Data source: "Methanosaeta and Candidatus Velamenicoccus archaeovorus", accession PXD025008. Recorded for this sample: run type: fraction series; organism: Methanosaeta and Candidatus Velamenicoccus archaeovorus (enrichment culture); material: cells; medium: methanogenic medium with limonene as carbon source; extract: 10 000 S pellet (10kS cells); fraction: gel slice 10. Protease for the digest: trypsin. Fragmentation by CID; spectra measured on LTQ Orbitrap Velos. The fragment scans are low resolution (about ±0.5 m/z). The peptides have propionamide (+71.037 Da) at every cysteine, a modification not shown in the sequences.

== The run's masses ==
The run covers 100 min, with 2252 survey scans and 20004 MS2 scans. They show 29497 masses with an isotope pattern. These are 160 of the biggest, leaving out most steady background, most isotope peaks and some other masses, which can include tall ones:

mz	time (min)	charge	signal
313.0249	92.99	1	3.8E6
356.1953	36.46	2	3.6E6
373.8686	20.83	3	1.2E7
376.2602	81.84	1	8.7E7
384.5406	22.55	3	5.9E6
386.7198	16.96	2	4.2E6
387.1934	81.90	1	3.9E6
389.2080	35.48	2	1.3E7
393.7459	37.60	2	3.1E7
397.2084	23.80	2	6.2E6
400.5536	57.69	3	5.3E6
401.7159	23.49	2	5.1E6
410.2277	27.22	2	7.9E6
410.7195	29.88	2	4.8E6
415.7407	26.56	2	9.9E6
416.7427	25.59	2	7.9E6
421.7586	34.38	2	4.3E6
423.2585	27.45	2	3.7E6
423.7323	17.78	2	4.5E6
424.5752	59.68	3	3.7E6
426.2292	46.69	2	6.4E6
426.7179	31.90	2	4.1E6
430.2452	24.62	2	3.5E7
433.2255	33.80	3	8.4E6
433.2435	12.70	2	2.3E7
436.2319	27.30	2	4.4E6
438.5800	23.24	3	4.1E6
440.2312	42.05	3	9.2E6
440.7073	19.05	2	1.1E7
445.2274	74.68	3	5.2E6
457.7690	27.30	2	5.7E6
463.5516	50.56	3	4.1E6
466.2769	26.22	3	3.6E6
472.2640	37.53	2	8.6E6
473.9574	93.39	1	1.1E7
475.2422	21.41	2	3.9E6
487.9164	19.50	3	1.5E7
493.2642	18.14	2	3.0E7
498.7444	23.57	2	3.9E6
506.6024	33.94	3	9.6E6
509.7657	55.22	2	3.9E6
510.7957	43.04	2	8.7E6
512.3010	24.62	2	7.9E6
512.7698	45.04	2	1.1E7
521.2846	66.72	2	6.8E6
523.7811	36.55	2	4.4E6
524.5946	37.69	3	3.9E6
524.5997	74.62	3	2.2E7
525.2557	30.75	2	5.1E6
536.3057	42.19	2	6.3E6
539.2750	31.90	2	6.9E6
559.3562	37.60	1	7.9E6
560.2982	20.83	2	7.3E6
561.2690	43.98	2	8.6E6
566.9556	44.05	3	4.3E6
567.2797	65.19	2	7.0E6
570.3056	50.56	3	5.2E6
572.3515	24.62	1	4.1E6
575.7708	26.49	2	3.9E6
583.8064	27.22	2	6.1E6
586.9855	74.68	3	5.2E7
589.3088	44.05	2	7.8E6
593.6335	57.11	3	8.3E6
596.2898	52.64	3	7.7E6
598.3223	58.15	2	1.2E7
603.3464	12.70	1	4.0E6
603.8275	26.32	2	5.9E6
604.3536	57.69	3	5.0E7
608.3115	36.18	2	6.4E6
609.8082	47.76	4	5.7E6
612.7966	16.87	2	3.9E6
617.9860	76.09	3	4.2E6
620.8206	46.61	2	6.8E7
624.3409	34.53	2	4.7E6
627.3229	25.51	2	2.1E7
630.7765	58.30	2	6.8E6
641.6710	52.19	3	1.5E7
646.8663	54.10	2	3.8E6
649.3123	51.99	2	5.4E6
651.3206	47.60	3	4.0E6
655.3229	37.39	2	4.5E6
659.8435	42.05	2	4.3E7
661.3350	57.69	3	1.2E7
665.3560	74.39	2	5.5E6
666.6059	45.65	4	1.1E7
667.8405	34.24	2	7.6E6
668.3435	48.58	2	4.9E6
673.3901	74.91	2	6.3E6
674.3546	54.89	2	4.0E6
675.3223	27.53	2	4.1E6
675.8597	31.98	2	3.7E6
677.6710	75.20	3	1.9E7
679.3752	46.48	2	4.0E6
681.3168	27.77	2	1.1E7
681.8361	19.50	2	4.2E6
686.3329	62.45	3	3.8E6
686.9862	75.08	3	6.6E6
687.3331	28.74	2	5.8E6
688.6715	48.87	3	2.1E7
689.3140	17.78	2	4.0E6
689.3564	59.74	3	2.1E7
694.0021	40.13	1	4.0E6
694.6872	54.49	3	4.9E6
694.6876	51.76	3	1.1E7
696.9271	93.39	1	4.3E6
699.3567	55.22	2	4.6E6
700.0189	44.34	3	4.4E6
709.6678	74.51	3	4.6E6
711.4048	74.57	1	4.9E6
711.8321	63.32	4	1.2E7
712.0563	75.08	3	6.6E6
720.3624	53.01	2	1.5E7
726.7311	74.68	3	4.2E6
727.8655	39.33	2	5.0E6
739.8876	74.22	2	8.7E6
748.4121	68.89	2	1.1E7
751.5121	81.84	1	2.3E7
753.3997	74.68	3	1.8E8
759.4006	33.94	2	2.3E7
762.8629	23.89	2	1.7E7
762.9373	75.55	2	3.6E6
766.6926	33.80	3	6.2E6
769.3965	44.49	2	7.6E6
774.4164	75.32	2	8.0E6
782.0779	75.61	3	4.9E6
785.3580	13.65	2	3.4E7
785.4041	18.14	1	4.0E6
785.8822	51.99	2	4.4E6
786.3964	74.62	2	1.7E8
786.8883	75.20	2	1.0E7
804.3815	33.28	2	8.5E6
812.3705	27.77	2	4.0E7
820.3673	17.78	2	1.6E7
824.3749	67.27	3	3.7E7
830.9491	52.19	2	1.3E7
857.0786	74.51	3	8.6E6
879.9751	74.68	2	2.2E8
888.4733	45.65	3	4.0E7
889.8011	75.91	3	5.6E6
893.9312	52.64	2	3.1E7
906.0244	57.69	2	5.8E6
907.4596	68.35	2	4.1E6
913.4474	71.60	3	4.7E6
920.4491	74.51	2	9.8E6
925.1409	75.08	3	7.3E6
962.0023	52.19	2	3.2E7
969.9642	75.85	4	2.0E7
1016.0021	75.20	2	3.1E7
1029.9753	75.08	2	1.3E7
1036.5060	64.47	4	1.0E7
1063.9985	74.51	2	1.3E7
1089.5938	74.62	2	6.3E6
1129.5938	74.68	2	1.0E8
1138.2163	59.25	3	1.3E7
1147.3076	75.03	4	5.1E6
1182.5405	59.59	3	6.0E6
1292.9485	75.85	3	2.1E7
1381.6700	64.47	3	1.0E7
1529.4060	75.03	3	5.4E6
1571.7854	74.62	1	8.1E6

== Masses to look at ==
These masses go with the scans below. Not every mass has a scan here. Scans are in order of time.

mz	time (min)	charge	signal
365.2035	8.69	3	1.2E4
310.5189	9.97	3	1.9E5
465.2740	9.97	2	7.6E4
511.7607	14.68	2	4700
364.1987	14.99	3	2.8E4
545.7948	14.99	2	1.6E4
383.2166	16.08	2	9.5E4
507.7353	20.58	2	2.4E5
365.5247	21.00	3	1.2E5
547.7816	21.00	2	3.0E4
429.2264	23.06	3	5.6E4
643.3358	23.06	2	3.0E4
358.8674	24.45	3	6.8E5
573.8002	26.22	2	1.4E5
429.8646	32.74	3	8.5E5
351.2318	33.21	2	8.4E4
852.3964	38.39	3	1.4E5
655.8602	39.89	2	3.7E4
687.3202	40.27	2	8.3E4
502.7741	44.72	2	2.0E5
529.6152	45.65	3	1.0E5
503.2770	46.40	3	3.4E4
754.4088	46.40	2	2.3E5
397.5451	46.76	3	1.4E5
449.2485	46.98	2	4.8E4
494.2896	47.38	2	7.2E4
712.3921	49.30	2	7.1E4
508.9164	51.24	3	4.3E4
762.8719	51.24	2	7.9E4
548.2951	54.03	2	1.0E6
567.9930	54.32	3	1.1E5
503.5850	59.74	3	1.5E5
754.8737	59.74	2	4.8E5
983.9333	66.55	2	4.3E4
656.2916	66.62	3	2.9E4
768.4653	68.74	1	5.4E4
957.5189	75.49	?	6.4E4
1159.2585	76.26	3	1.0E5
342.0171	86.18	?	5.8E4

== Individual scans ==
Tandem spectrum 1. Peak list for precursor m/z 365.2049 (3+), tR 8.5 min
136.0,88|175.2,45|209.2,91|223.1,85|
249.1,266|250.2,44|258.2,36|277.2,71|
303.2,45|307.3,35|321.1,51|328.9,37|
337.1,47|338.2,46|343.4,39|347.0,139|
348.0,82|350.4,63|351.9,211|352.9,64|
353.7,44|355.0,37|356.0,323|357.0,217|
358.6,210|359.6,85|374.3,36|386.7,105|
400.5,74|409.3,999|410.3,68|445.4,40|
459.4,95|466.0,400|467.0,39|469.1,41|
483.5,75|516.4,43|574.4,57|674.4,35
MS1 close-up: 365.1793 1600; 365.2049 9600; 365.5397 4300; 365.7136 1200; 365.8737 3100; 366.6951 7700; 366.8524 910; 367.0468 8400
Best candidate: YIDKEAAKR
Estimated confidence: confident, 99%
Interpreted peaks: 409.3: y7^2 | 466.0: y8^2 | 249.1: a2 | 351.9: y6^2 or b6-H2O^2 | 136.0: Imm-Y | 223.1: y4^2 | 277.2: b2 | 574.4: y5 | 303.2: y2 | 175.2: y1 | 445.4: y4 | 374.3: y3

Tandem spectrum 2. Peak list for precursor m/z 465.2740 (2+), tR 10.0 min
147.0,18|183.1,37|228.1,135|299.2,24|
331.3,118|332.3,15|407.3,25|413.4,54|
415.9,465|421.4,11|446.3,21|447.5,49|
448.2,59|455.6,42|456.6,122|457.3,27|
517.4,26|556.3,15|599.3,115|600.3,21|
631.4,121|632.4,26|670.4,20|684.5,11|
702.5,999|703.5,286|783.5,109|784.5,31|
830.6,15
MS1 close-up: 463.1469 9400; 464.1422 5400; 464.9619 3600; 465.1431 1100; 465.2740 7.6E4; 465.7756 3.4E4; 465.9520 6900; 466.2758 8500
Best candidate: VKANADAIK
Estimated confidence: confident, 99%
Interpreted peaks: 702.5: y7 | 415.9: y8^2 | 703.5: y7 iso1 | 228.1: b2 | 456.6: p-H2O^2 | 631.4: y6 | 331.3: y3 | 599.3: b6 | 783.5: b8 | 413.4: b4 | 784.5: b8 iso1 | 517.4: y5 | 632.4: y6 iso1 | 299.2: b3 | 446.3: y4 | 600.3: b6 iso1 | 670.4: b7 | 684.5: y7-H2O

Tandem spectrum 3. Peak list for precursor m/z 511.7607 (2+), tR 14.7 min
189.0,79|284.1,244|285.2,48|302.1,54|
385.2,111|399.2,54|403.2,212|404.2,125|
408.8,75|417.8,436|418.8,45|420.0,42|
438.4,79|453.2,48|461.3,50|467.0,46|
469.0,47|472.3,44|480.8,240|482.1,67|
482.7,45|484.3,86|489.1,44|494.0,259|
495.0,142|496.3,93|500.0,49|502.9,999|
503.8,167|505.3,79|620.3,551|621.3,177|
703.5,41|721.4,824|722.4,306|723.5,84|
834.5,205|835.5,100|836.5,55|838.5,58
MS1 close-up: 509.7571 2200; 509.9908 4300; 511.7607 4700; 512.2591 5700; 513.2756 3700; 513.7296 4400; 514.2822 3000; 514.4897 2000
Best candidate: TSITDTTQR
Estimated confidence: confident, 99%
Interpreted peaks: 502.9: p-H2O^2 | 721.4: y6 | 620.3: y5 | 417.8: y7^2 | 722.4: y6 iso1 | 284.1: b3-H2O | 403.2: b4 | 834.5: y7 | 621.3: y5 iso1 | 404.2: y3 | 385.2: b4-H2O | 835.5: y7 iso1 | 189.0: b2 | 505.3: y4 | 461.3: y8^2

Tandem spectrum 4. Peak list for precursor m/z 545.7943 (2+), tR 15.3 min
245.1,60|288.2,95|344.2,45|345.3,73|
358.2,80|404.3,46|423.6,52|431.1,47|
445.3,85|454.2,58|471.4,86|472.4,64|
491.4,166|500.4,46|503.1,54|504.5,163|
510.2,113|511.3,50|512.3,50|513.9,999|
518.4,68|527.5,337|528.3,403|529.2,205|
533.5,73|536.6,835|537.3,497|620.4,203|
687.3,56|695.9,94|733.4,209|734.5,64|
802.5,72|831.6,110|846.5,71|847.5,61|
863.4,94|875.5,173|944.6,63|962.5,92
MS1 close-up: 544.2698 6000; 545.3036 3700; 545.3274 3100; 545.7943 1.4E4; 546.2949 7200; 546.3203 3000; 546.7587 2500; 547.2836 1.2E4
Best candidate: M[+15.9949]PLLSEKEK
Estimated confidence: confident, 99%
Interpreted peaks: 536.6: p-H2O^2 | 733.4: y6 | 620.4: y5 | 471.4: b4 | 358.2: b3 | 533.5: y4 | 846.5: y7 | 734.5: y6 iso1 | 944.6: b8 | 245.1: b2 | 687.3: b6 | 404.3: y3

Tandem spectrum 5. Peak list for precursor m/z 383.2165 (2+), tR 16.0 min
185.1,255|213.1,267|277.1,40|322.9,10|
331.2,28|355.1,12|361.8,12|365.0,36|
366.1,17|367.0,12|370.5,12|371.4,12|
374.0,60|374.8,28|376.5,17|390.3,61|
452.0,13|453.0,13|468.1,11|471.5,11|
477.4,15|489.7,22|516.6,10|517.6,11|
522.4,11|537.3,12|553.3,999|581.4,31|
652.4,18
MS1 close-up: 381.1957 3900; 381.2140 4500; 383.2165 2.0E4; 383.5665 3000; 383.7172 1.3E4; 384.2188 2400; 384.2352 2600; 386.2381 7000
Best candidate: LVYGSAR
Estimated confidence: tentative, 60%
Interpreted peaks: 553.3: y5 | 213.1: b2 | 185.1: a2 | 390.3: y4 | 277.1: y5^2

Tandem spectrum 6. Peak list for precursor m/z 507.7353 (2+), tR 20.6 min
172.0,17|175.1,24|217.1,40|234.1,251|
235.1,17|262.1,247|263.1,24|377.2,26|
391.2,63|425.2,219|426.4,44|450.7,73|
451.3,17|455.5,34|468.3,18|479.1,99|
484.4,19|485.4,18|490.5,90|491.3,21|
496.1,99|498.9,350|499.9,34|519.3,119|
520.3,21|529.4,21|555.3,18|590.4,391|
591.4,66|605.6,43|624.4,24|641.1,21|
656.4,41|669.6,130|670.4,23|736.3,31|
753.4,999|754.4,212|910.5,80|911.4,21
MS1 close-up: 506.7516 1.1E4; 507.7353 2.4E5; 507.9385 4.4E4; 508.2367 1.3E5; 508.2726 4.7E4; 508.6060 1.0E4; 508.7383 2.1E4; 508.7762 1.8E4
Best candidate: NFYAQESR
Estimated confidence: confident, 99%
Interpreted peaks: 753.4: y6 | 590.4: y5 | 498.9: p-H2O^2 | 234.1: a2 | 262.1: b2 or y2 | 425.2: b3 | 754.4: y6 iso1 | 519.3: y4 | 496.1: b4 | 479.1: b4-NH3 | 450.7: y7^2 | 591.4: y5 iso1 | 391.2: y3 | 426.4: b3 iso1 | 377.2: y6^2 | 175.1: y1 | 624.4: b5 | 520.3: y4 iso1

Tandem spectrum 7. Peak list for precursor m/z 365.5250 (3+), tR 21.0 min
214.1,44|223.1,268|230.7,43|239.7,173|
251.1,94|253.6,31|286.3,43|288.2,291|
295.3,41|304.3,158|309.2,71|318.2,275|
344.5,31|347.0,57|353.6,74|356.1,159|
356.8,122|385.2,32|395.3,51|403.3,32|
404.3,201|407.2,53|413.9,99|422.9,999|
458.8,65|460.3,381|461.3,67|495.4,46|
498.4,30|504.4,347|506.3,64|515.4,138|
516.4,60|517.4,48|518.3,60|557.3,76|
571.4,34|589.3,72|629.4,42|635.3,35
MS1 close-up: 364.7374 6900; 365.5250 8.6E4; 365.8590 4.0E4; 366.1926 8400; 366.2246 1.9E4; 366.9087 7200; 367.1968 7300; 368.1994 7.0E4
Best candidate: SYRVEGDLR
Estimated confidence: confident, 99%
Interpreted peaks: 422.9: y7^2 | 460.3: y4 | 504.4: y8^2 | 288.2: y2 | 318.2: b5^2 | 223.1: a2 | 404.3: b7^2 | 413.9: y7-H2O^2 | 251.1: b2 | 589.3: y5 | 461.3: y4 iso1 | 506.3: b4 | 407.2: b3 | 230.7: y4^2 | 295.3: y5^2 | 635.3: b5 | 403.3: y3 | 385.2: y3-H2O

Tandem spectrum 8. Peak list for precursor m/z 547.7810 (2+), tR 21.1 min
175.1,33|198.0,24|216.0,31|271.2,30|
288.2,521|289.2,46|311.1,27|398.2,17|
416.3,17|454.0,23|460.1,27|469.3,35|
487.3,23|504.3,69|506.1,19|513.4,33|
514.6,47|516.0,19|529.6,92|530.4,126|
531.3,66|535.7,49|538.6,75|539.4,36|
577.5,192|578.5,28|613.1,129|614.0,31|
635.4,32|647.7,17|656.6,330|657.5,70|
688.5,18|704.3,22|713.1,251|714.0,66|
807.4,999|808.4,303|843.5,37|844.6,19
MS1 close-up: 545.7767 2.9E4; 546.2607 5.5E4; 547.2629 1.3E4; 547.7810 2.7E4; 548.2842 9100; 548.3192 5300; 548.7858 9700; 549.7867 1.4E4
The same neutral mass as scan 7, at another charge and at about the same time. Shared peaks include that scan's b5, y2 and y8^2.
Best candidate: SYRVEGDLR
Estimated confidence: confident, 99%
Interpreted peaks: 807.4: b7 | 288.2: y2 | 808.4: b7 iso1 | 504.3: y8^2 | 175.1: y1 | 635.4: b5 | 271.2: y2-NH3

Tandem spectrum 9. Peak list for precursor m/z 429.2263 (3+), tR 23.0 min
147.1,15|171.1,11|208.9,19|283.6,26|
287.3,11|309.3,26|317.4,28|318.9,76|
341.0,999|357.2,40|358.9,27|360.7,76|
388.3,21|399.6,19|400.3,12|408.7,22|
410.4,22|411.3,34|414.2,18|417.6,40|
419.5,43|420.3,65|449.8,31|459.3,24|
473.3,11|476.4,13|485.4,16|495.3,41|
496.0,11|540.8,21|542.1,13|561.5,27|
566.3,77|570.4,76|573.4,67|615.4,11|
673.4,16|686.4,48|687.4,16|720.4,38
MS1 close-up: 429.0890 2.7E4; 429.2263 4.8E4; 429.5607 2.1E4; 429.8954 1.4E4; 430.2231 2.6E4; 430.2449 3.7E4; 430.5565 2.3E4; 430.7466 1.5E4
Best candidate: HAAGTGAFNAAGIK
Estimated confidence: confident, 99%
Interpreted peaks: 566.3: b7 | 570.4: b13^2 | 360.7: y7^2 | 573.4: y6 | 420.3: b5-H2O | 495.3: b6 | 357.2: b8^2 | 720.4: y7 | 449.8: b10^2 | 283.6: b7^2 | 459.3: y5 | 388.3: y4

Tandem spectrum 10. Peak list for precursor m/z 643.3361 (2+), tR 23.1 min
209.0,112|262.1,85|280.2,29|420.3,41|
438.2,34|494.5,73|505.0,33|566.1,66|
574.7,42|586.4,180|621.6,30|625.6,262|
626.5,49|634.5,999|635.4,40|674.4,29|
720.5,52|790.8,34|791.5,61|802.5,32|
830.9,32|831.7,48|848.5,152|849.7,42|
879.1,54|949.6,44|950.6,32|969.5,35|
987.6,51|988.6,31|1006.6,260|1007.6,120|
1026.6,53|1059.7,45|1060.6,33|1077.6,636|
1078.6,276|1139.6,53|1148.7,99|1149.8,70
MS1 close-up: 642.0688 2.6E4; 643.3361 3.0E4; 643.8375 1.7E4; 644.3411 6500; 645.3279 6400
Best candidate: HAAGTGAFNAAGIK
Estimated confidence: confident, 99%
Interpreted peaks: 634.5: p-H2O^2 | 1077.6: y12 | 1078.6: y12 iso1 | 1006.6: y11 | 848.5: y9 | 1007.6: y11 iso1 | 209.0: b2 | 1148.7: y13 | 262.1: b3-H2O | 1149.8: y13 iso1 | 791.5: y8 | 1139.6: b13 | 1026.6: b12 | 720.5: y7 | 1059.7: y12-H2O | 949.6: y10 | 849.7: y9 iso1 | 420.3: b5-H2O | 969.5: b11 | 438.2: b5 | 950.6: y10 iso1 | 280.2: b3

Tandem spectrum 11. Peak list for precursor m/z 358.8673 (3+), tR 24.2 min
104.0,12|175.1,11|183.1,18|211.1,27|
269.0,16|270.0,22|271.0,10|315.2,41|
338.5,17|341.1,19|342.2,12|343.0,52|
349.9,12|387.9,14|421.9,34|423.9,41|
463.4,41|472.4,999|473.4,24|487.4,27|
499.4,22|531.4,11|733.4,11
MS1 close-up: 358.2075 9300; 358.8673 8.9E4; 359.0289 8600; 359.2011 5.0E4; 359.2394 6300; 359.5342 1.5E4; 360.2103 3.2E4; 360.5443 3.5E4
Best candidate: MPLLSEKEK
Estimated confidence: fairly confident, 90%
Interpreted peaks: 472.4: y8^2 | 315.2: y8^3 | 423.9: y7^2 | 463.4: y8-H2O^2 | 211.1: b2-H2O | 733.4: y6

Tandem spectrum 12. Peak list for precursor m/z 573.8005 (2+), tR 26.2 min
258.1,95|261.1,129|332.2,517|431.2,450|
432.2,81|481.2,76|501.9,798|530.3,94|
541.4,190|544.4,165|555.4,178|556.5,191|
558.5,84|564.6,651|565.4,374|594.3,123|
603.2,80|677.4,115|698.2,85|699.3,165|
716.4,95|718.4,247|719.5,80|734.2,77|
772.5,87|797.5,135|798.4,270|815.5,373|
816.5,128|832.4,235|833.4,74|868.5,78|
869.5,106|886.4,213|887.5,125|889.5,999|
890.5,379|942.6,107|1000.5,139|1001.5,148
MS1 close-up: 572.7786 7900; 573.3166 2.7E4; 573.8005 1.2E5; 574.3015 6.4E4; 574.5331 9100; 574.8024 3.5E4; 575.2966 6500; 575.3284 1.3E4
Best candidate: SGIGNCIVANK
Estimated confidence: confident, 99%
Interpreted peaks: 889.5: y8 | 501.9: y9^2 | 564.6: p-H2O^2 | 332.2: y3 | 431.2: y4 | 890.5: y8 iso1 | 815.5: b8 | 798.4: b8-NH3 | 718.4: y6 | 832.4: y7 | 886.4: b9 | 699.3: b7-NH3 | 544.4: y5 | 1000.5: b10 | 797.5: b8-H2O | 261.1: y2 | 816.5: b8 iso1 | 887.5: b9 iso1 | 869.5: b9-NH3 | 258.1: b3 | 716.4: b7 | 530.3: y10^2 | 432.2: y4 iso1 | 719.5: y6 iso1 | 603.2: b6 | 868.5: b9-H2O | 833.4: y7 iso1

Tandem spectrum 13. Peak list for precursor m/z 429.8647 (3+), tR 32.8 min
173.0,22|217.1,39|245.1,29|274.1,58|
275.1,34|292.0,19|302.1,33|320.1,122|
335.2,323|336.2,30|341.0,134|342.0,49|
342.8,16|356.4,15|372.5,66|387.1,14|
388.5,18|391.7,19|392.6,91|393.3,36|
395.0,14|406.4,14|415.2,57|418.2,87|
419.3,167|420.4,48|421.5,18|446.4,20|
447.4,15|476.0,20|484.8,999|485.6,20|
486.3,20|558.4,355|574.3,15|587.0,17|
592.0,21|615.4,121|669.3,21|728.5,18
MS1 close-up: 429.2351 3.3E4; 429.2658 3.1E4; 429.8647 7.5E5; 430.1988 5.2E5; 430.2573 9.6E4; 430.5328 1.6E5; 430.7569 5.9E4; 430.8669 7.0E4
Best candidate: no reliable match

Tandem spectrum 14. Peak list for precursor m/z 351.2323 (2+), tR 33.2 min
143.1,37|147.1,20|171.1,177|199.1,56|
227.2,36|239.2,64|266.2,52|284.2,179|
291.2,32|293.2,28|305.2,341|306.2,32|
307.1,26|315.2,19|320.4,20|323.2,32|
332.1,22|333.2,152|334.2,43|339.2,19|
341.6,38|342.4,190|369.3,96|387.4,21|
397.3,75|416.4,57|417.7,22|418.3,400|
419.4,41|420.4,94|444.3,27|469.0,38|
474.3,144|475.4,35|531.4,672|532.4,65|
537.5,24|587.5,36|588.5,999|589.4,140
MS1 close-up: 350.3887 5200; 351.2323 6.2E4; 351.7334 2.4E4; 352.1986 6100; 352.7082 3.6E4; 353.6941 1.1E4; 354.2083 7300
Best candidate: LGLLGTK
Estimated confidence: confident, 99%
Interpreted peaks: 588.5: y6 | 531.4: y5 | 418.3: y4 | 305.2: y3 | 342.4: p-H2O^2 | 284.2: b3 | 171.1: b2 | 589.4: y6 iso1 | 369.3: a4 | 397.3: b4 | 532.4: y5 iso1 | 419.4: y4 iso1 | 143.1: a2 | 537.5: b6-H2O | 147.1: y1

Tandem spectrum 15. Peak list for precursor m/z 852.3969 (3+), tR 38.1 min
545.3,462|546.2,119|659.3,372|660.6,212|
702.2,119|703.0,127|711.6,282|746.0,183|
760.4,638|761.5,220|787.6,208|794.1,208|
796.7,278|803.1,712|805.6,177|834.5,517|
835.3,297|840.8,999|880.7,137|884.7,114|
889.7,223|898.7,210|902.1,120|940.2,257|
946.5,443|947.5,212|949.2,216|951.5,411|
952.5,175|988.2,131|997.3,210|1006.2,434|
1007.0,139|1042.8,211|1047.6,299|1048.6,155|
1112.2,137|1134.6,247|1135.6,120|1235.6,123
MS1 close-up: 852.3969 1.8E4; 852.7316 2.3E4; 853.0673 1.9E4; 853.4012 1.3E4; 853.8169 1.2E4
Best candidate: unknown

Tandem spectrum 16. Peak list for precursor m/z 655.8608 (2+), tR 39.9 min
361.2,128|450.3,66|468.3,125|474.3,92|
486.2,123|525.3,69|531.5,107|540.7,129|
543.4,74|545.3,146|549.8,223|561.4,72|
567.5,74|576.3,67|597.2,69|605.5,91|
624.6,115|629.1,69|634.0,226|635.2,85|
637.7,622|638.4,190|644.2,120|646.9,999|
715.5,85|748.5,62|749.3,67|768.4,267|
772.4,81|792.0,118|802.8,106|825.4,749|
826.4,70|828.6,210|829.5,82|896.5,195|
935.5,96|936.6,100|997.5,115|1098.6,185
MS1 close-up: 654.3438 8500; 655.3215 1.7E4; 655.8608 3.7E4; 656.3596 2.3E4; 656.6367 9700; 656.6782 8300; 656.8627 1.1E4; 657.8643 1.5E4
Best candidate: VLTTAGPYAYVR
Estimated confidence: fairly confident, 90%
Interpreted peaks: 646.9: p-H2O^2 | 825.4: y7 | 768.4: y6 | 549.8: y10^2 | 896.5: y8 | 1098.6: y10 | 468.3: b5-H2O | 486.2: b5 | 997.5: y9 | 543.4: b6 | 826.4: y7 iso1 | 525.3: b6-H2O

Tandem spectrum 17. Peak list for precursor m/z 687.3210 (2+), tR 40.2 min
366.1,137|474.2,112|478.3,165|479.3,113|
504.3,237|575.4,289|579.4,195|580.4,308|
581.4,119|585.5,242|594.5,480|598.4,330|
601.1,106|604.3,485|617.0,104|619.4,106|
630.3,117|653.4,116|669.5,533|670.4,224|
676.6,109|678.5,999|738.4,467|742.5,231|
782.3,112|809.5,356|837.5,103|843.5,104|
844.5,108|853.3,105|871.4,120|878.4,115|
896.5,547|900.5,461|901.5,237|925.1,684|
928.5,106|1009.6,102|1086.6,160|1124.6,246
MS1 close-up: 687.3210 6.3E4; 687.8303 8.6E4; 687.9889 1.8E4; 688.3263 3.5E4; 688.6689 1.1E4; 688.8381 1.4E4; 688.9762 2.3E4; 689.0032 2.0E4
Best candidate: DATGEGTYTFVGR
Estimated confidence: confident, 99%
Interpreted peaks: 678.5: p-H2O^2 | 896.5: b9 | 594.5: y11^2 | 900.5: y8 | 1124.6: b11-H2O | 585.5: y11-H2O^2 | 901.5: y8 iso1 | 742.5: y6 | 579.4: y5 | 478.3: y4 | 1086.6: y10 | 878.4: b9-H2O | 474.2: b5 | 843.5: y7

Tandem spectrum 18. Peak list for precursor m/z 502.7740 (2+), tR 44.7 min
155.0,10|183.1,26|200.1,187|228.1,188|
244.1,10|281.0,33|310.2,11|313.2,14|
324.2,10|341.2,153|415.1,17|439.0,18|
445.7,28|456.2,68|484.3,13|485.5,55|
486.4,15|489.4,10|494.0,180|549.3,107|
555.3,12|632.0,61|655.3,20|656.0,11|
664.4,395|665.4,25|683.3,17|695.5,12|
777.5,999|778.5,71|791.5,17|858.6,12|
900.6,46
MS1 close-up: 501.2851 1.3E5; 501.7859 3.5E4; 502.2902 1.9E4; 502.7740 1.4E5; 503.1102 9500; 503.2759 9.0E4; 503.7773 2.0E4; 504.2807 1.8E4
Best candidate: NLLDPAAYK
Estimated confidence: confident, 99%
Interpreted peaks: 777.5: y7 | 664.4: y6 | 228.1: b2 | 200.1: a2 | 494.0: p-H2O^2 | 341.2: b3 | 549.3: y5 | 778.5: y7 iso1 | 456.2: b4 | 445.7: y8^2 | 665.4: y6 iso1 | 310.2: y2 | 324.2: b3-NH3

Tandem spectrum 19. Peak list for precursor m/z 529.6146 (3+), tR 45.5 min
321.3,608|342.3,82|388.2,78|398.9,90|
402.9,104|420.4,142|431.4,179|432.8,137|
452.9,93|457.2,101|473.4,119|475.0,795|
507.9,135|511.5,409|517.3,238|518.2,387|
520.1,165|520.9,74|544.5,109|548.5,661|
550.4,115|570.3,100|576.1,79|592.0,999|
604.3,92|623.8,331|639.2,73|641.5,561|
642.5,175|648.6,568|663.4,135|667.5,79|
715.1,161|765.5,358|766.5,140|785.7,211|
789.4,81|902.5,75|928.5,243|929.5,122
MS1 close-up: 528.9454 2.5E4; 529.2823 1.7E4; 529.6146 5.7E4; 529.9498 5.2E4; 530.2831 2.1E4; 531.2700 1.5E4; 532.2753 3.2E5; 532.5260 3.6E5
Best candidate: QYLSFSGYPAGLKR
Estimated confidence: confident, 99%
Interpreted peaks: 592.0: y11^2 | 475.0: y9^2 | 548.5: y10^2 | 321.3: y6^2 | 648.6: y12^2 | 641.5: y6 | 431.4: y8^2 | 642.5: y6 iso1 | 432.8: y12^3 | 473.4: y4 | 544.5: y5 | 402.9: y7^2 | 388.2: b3-NH3 | 639.2: b5

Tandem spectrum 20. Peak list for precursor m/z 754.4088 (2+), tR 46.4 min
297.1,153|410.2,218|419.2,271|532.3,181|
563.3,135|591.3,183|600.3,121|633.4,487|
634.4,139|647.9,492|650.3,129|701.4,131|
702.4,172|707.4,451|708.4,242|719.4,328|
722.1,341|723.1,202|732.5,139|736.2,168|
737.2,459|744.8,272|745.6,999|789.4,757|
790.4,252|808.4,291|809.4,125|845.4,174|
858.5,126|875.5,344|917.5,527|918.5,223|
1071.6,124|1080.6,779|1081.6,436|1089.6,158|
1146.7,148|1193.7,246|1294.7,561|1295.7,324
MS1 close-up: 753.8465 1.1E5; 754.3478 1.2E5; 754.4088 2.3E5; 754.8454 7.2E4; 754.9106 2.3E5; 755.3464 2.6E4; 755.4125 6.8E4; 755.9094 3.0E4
Best candidate: NVTLYQGVTLGGTGK
Estimated confidence: confident, 99%
Interpreted peaks: 745.6: p-H2O^2 | 1080.6: y11 | 789.4: y9 | 1294.7: y13 | 917.5: y10 | 647.9: y13^2 | 633.4: y7 | 1081.6: y11 iso1 | 875.5: b8 | 719.4: b6 | 1295.7: y13 iso1 | 419.2: y5 | 790.4: y9 iso1 | 1193.7: y12 | 918.5: y10 iso1 | 410.2: b4-H2O | 591.3: b5 | 532.3: y6 | 702.4: b6-NH3 | 1089.6: b10 | 297.1: b3-H2O | 1146.7: b11 | 634.4: y7 iso1 | 732.5: y8 | 563.3: a5 | 701.4: b6-H2O | 858.5: b8-NH3 | 1071.6: b10-H2O

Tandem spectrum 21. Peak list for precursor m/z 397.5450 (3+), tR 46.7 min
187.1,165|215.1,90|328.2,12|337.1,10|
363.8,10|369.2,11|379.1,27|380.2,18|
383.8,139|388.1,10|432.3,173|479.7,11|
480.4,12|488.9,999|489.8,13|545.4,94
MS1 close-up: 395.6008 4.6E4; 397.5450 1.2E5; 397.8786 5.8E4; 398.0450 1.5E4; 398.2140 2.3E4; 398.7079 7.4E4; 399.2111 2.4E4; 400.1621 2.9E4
Best candidate: TLLPHFGYDK
Estimated confidence: fairly confident, 90%
Interpreted peaks: 488.9: y8^2 | 432.3: y7^2 | 187.1: a2 | 383.8: y6^2 or b7^2 | 545.4: y9^2 | 215.1: b2

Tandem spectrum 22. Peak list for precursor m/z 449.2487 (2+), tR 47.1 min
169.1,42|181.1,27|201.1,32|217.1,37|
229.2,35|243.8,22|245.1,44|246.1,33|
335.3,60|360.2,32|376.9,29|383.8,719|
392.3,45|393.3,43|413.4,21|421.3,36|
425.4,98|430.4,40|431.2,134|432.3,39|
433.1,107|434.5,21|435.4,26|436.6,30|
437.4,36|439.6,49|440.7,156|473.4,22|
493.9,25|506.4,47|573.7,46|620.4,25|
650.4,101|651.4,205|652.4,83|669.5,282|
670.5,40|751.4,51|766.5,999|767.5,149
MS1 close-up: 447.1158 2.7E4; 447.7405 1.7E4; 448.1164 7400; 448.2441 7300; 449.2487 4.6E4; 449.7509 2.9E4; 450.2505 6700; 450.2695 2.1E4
Best candidate: MPYIFVK
Estimated confidence: confident, 99%
Interpreted peaks: 766.5: y6 | 383.8: y6^2 | 669.5: y5 | 651.4: y5-H2O | 767.5: y6 iso1 | 335.3: y5^2 | 751.4: b6 | 506.4: y4 | 392.3: b3 | 393.3: y3 | 670.5: y5 iso1 | 201.1: a2

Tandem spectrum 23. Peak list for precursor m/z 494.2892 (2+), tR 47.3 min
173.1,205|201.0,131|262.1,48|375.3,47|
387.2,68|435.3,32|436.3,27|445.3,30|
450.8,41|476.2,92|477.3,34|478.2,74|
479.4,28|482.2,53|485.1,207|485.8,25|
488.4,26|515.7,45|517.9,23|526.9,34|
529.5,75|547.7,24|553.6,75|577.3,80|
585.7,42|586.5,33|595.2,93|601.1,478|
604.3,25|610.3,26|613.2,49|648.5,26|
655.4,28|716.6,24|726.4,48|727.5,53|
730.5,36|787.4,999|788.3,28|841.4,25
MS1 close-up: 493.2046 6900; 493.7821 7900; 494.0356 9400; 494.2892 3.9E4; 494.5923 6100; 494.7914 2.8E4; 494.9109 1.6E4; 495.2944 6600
Best candidate: SLGEILIDK
Estimated confidence: confident, 99%
Interpreted peaks: 787.4: y7 | 485.1: p-H2O^2 | 173.1: a2 | 201.0: b2 | 595.2: b6-H2O | 387.2: b4 | 482.2: b5-H2O | 613.2: b6 | 262.1: y2 | 726.4: b7 | 375.3: y3 | 450.8: y8^2 | 730.5: y6 | 788.3: y7 iso1 | 488.4: y4 | 841.4: b8

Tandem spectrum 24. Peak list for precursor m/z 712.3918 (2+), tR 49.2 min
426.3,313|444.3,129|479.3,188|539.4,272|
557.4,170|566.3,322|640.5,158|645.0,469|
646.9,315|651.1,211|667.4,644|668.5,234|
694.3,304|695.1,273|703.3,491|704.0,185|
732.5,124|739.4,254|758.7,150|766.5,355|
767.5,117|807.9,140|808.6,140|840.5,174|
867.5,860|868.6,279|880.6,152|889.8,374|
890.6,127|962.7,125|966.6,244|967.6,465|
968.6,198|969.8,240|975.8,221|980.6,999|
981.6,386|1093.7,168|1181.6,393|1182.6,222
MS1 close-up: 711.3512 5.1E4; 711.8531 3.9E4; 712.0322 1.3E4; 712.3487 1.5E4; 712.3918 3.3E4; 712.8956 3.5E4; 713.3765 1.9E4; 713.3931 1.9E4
Best candidate: TGATILTVTSGGFAK
Estimated confidence: confident, 99%
Interpreted peaks: 980.6: y10 | 867.5: y9 | 667.4: y7 | 703.3: p-H2O^2 | 981.6: y10 iso1 | 766.5: y8 | 566.3: y6 | 426.3: b5-H2O | 868.6: y9 iso1 | 539.4: b6-H2O | 739.4: b8-H2O | 668.5: y7 iso1 | 479.3: y5 | 840.5: b9-H2O | 557.4: b6 | 1093.7: y11 | 640.5: b7-H2O | 444.3: b5 | 962.7: y10-H2O | 767.5: y8 iso1

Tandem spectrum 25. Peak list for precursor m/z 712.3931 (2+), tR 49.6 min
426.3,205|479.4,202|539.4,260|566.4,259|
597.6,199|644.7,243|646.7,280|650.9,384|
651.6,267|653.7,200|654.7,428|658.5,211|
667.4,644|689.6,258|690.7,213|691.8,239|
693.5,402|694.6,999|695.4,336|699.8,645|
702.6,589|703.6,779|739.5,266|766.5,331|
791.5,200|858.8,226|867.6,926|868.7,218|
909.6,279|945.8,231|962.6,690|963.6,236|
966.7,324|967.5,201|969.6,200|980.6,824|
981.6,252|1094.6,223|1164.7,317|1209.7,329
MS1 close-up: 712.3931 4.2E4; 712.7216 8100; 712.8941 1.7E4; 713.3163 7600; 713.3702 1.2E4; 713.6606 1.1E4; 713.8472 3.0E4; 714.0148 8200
Same precursor as scan 24 and at about the same time. Shared peaks include that scan's y5, y6, y7, y8, y9 and y10.
Best candidate: TGATILTVTSGGFAK
Estimated confidence: confident, 99%
Interpreted peaks: 867.6: y9 | 980.6: y10 | 703.6: p-H2O^2 | 667.4: y7 | 766.5: y8 | 739.5: b8-H2O | 539.4: b6-H2O | 566.4: y6 | 981.6: y10 iso1 | 868.7: y9 iso1 | 658.5: b7 | 426.3: b5-H2O | 479.4: y5

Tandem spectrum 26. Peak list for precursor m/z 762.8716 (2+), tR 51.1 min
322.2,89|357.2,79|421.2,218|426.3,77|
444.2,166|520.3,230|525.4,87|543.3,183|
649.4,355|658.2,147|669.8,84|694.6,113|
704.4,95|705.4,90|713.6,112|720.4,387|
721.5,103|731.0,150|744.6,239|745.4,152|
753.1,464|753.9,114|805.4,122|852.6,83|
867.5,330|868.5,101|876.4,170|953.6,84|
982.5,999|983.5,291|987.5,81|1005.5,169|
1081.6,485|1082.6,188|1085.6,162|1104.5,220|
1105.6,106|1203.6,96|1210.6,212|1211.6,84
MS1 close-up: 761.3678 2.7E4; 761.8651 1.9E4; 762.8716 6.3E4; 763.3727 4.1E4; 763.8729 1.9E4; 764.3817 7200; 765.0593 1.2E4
Best candidate: VSGAEVDFAEVVM[+15.9949]R
Estimated confidence: confident, 99%
Interpreted peaks: 982.5: y8 | 1081.6: y9 | 720.4: y6 | 649.4: y5 | 867.5: y7 | 983.5: y8 iso1 | 520.3: y4 | 1104.5: b11 | 421.2: y3 | 1210.6: y10 | 1082.6: y9 iso1 | 543.3: b6 | 876.4: b9 | 1005.5: b10 | 444.2: b5 | 658.2: b7 | 805.4: b8 | 713.6: y13^2 | 1105.6: b11 iso1 | 721.5: y6 iso1 | 868.5: y7 iso1 | 1203.6: b12 | 704.4: y13-H2O^2 | 322.2: y2 | 525.4: b6-H2O | 1211.6: y10 iso1 | 669.8: y12^2 | 987.5: b10-H2O | 426.3: b5-H2O

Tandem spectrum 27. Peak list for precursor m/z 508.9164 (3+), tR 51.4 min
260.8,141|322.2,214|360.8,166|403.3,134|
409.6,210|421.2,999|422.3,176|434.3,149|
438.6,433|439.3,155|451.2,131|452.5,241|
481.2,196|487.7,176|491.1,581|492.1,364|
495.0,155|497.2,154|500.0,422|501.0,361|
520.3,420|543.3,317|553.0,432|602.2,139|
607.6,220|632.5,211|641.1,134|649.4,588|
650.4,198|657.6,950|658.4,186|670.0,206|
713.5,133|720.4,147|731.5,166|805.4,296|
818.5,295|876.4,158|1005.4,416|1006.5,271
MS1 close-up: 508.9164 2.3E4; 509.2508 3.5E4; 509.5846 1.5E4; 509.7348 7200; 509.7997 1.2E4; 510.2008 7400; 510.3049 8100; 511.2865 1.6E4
The same neutral mass as scan 26, at another charge and at about the same time. The peaks in common include scan 26's b10, y2, y3, y4, y5, y6, y12^2 and y13^2.
Best candidate: VSGAEVDFAEVVM[+15.9949]R
Estimated confidence: confident, 99%
Interpreted peaks: 421.2: y3 | 649.4: y5 | 438.6: b9^2 | 553.0: b11^2 | 520.3: y4 | 1005.4: b10 | 543.3: b6 | 805.4: b8 | 1006.5: b10 iso1 | 322.2: y2 | 632.5: y11-H2O^2 | 670.0: y12^2 | 650.4: y5 iso1 | 422.3: y3 iso1 | 360.8: y6^2 | 876.4: b9 | 434.3: y7^2 | 720.4: y6 | 260.8: y4^2 | 403.3: y3-H2O or b8^2 | 713.5: y13^2

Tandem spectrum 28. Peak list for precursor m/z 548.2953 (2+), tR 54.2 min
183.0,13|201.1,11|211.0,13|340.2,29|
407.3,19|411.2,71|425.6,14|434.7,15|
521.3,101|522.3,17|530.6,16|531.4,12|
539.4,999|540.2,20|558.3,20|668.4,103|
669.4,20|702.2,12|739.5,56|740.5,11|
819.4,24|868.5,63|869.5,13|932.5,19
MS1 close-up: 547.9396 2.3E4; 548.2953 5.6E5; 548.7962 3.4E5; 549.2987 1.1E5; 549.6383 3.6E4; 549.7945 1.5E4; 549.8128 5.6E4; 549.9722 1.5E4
Best candidate: QVEAFNFLK
Estimated confidence: confident, 99%
Interpreted peaks: 539.4: p-H2O^2 | 668.4: y5 | 521.3: y4 | 411.2: b4-NH3 | 868.5: y7 | 739.5: y6 | 340.2: b3-NH3 | 819.4: b7-NH3 | 558.3: b5-NH3 | 669.4: y5 iso1 | 407.3: y3 | 522.3: y4 iso1 | 869.5: y7 iso1 | 740.5: y6 iso1

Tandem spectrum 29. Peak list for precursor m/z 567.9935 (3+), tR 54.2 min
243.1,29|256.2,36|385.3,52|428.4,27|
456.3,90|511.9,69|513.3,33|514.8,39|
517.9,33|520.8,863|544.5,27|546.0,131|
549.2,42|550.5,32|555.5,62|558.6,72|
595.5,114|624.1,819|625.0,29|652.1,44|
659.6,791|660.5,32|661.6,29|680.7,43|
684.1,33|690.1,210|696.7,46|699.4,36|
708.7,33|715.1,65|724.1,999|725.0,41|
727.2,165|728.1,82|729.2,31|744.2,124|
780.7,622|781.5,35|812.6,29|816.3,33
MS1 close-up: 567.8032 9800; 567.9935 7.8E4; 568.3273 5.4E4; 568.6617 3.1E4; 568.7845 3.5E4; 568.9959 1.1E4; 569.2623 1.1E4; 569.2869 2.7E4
Best candidate: AAIEAGVDLVAHPGLIR
Estimated confidence: confident, 99%
Interpreted peaks: 724.1: y14^2 | 520.8: y15^3 | 624.1: y12^2 | 659.6: y13^2 | 780.7: y15^2 | 727.2: b8 | 546.0: y10^2 | 595.5: y11^2 | 456.3: b5 | 728.1: b8 iso1 | 385.3: b4 | 256.2: b3 | 513.3: b6

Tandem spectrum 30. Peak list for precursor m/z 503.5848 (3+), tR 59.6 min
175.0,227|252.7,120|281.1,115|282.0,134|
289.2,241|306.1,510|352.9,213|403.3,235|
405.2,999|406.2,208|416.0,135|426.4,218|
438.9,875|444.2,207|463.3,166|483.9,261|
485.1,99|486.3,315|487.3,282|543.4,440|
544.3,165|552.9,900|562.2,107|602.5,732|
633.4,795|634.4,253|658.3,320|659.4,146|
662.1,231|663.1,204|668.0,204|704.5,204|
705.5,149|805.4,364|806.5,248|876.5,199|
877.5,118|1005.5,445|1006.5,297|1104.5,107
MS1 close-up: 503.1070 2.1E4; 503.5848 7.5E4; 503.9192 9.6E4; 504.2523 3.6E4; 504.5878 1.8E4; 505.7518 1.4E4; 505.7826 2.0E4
Against scan 27, this peptide measures about 15.99 Da lighter. The peaks in common include scan 27's b6, b8, b9, b9^2, b10 and b11^2. Shifted by that mass, divided by the ion's charge: scan 27's y2 to 306.1, y3 to 405.2, y4^2 to 252.7, y5 to 633.4, y6 to 704.5.
Best candidate: VSGAEVDFAEVVMR
Estimated confidence: confident, 99%
Interpreted peaks: 405.2: y3 | 552.9: b11^2 | 438.9: b9^2 | 633.4: y5 | 602.5: b12^2 | 306.1: y2 | 1005.5: b10 | 543.4: b6 | 805.4: b8 | 658.3: b7 | 486.3: y4-H2O | 1006.5: b10 iso1 | 483.9: y8^2 | 634.4: y5 iso1 | 289.2: y2-NH3 | 403.3: b8^2 | 662.1: y12^2 | 175.0: y1 | 426.4: y7^2 | 352.9: y6^2 | 406.2: y3 iso1 | 444.2: b5 | 668.0: b13^2 | 704.5: y6 | 876.5: b9 | 544.3: b6 iso1 | 659.4: b7 iso1 | 252.7: y4^2 | 877.5: b9 iso1 | 1104.5: b11

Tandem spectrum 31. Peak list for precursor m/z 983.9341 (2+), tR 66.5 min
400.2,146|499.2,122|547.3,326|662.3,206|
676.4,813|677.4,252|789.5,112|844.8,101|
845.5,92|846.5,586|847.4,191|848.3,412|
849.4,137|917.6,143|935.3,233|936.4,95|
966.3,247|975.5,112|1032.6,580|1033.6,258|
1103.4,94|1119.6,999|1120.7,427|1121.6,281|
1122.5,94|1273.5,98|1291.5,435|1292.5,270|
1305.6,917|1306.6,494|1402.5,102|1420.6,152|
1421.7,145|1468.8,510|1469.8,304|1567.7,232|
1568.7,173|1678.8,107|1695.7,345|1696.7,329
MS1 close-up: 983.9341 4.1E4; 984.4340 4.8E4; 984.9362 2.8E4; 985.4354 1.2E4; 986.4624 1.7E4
Best candidate: DYGYYWSGEGIEFQPR
Estimated confidence: confident, 99%
Interpreted peaks: 1119.6: y10 | 1305.6: y11 | 676.4: y5 | 846.5: y7 | 1032.6: y9 | 1468.8: y12 | 1306.6: y11 iso1 | 1291.5: b11 | 1120.7: y10 iso1 | 848.3: b6 | 1695.7: b14 | 1696.7: b14 iso1 | 547.3: y4 | 1469.8: y12 iso1 | 1292.5: b11 iso1 | 1033.6: y9 iso1 | 677.4: y5 iso1 | 935.3: b7 | 1567.7: b13 | 662.3: b5 | 847.4: y7 iso1 | 1568.7: b13 iso1 | 1420.6: b12 | 400.2: y3 | 1421.7: b12 iso1 | 917.6: y15-H2O^2 | 849.4: b6 iso1 | 499.2: b4 | 975.5: y8 | 789.5: y6 | 1402.5: b12-H2O | 844.8: y14^2 | 1273.5: b11-H2O | 936.4: b7 iso1 | 1103.4: b9-H2O

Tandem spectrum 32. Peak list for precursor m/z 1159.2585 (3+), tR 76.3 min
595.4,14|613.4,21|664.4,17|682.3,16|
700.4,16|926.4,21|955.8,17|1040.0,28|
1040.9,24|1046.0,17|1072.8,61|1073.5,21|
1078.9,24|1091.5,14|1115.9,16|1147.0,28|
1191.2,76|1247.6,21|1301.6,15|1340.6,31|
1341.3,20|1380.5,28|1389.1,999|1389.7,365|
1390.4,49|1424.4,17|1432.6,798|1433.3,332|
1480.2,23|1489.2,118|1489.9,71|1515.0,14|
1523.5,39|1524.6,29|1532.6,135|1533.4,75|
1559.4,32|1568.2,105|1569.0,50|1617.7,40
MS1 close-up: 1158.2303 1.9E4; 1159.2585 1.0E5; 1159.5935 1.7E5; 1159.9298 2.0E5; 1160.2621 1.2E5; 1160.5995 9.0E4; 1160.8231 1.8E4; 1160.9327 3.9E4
Best candidate: IEVASLSPWLAQTVADMLTEGFQEKPKETVSA
Estimated confidence: fairly confident, 90%
Interpreted peaks: 1389.1: y25^2 | 1432.6: y26^2 | 1532.6: y28^2 or y14-H2O | 1489.2: y27^2 | 1568.2: y29^2 | 1617.7: y30^2 | 926.4: y25^3 | 613.4: b6 | 700.4: b7

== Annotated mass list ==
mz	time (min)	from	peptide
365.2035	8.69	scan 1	YIDKEAAKR
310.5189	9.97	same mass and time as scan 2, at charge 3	VKANADAIK
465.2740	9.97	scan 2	VKANADAIK
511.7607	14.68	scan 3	TSITDTTQR
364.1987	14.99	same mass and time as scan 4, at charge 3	M[+15.9949]PLLSEKEK
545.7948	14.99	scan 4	M[+15.9949]PLLSEKEK
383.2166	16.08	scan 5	LVYGSAR (uncertain)
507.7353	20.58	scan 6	NFYAQESR
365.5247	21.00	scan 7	SYRVEGDLR
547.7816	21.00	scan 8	SYRVEGDLR
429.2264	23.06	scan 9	HAAGTGAFNAAGIK
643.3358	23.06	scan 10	HAAGTGAFNAAGIK
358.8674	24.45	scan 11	MPLLSEKEK
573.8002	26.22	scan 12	SGIGNCIVANK
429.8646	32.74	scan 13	not assigned
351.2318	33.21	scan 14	LGLLGTK
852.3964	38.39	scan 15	not assigned
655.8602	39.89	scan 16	VLTTAGPYAYVR
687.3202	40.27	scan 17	DATGEGTYTFVGR
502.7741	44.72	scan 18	NLLDPAAYK
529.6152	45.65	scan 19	QYLSFSGYPAGLKR
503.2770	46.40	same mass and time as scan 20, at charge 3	NVTLYQGVTLGGTGK
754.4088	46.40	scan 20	NVTLYQGVTLGGTGK
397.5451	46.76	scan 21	TLLPHFGYDK
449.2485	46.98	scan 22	MPYIFVK
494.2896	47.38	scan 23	SLGEILIDK
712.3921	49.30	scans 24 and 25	TGATILTVTSGGFAK
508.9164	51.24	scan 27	VSGAEVDFAEVVM[+15.9949]R
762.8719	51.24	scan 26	VSGAEVDFAEVVM[+15.9949]R
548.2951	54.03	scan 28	QVEAFNFLK
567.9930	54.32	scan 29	AAIEAGVDLVAHPGLIR
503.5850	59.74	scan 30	VSGAEVDFAEVVMR
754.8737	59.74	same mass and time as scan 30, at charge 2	VSGAEVDFAEVVMR
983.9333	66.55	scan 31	DYGYYWSGEGIEFQPR
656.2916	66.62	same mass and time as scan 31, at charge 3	DYGYYWSGEGIEFQPR
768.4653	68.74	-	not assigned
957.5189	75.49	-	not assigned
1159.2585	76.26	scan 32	IEVASLSPWLAQTVADMLTEGFQEKPKETVSA
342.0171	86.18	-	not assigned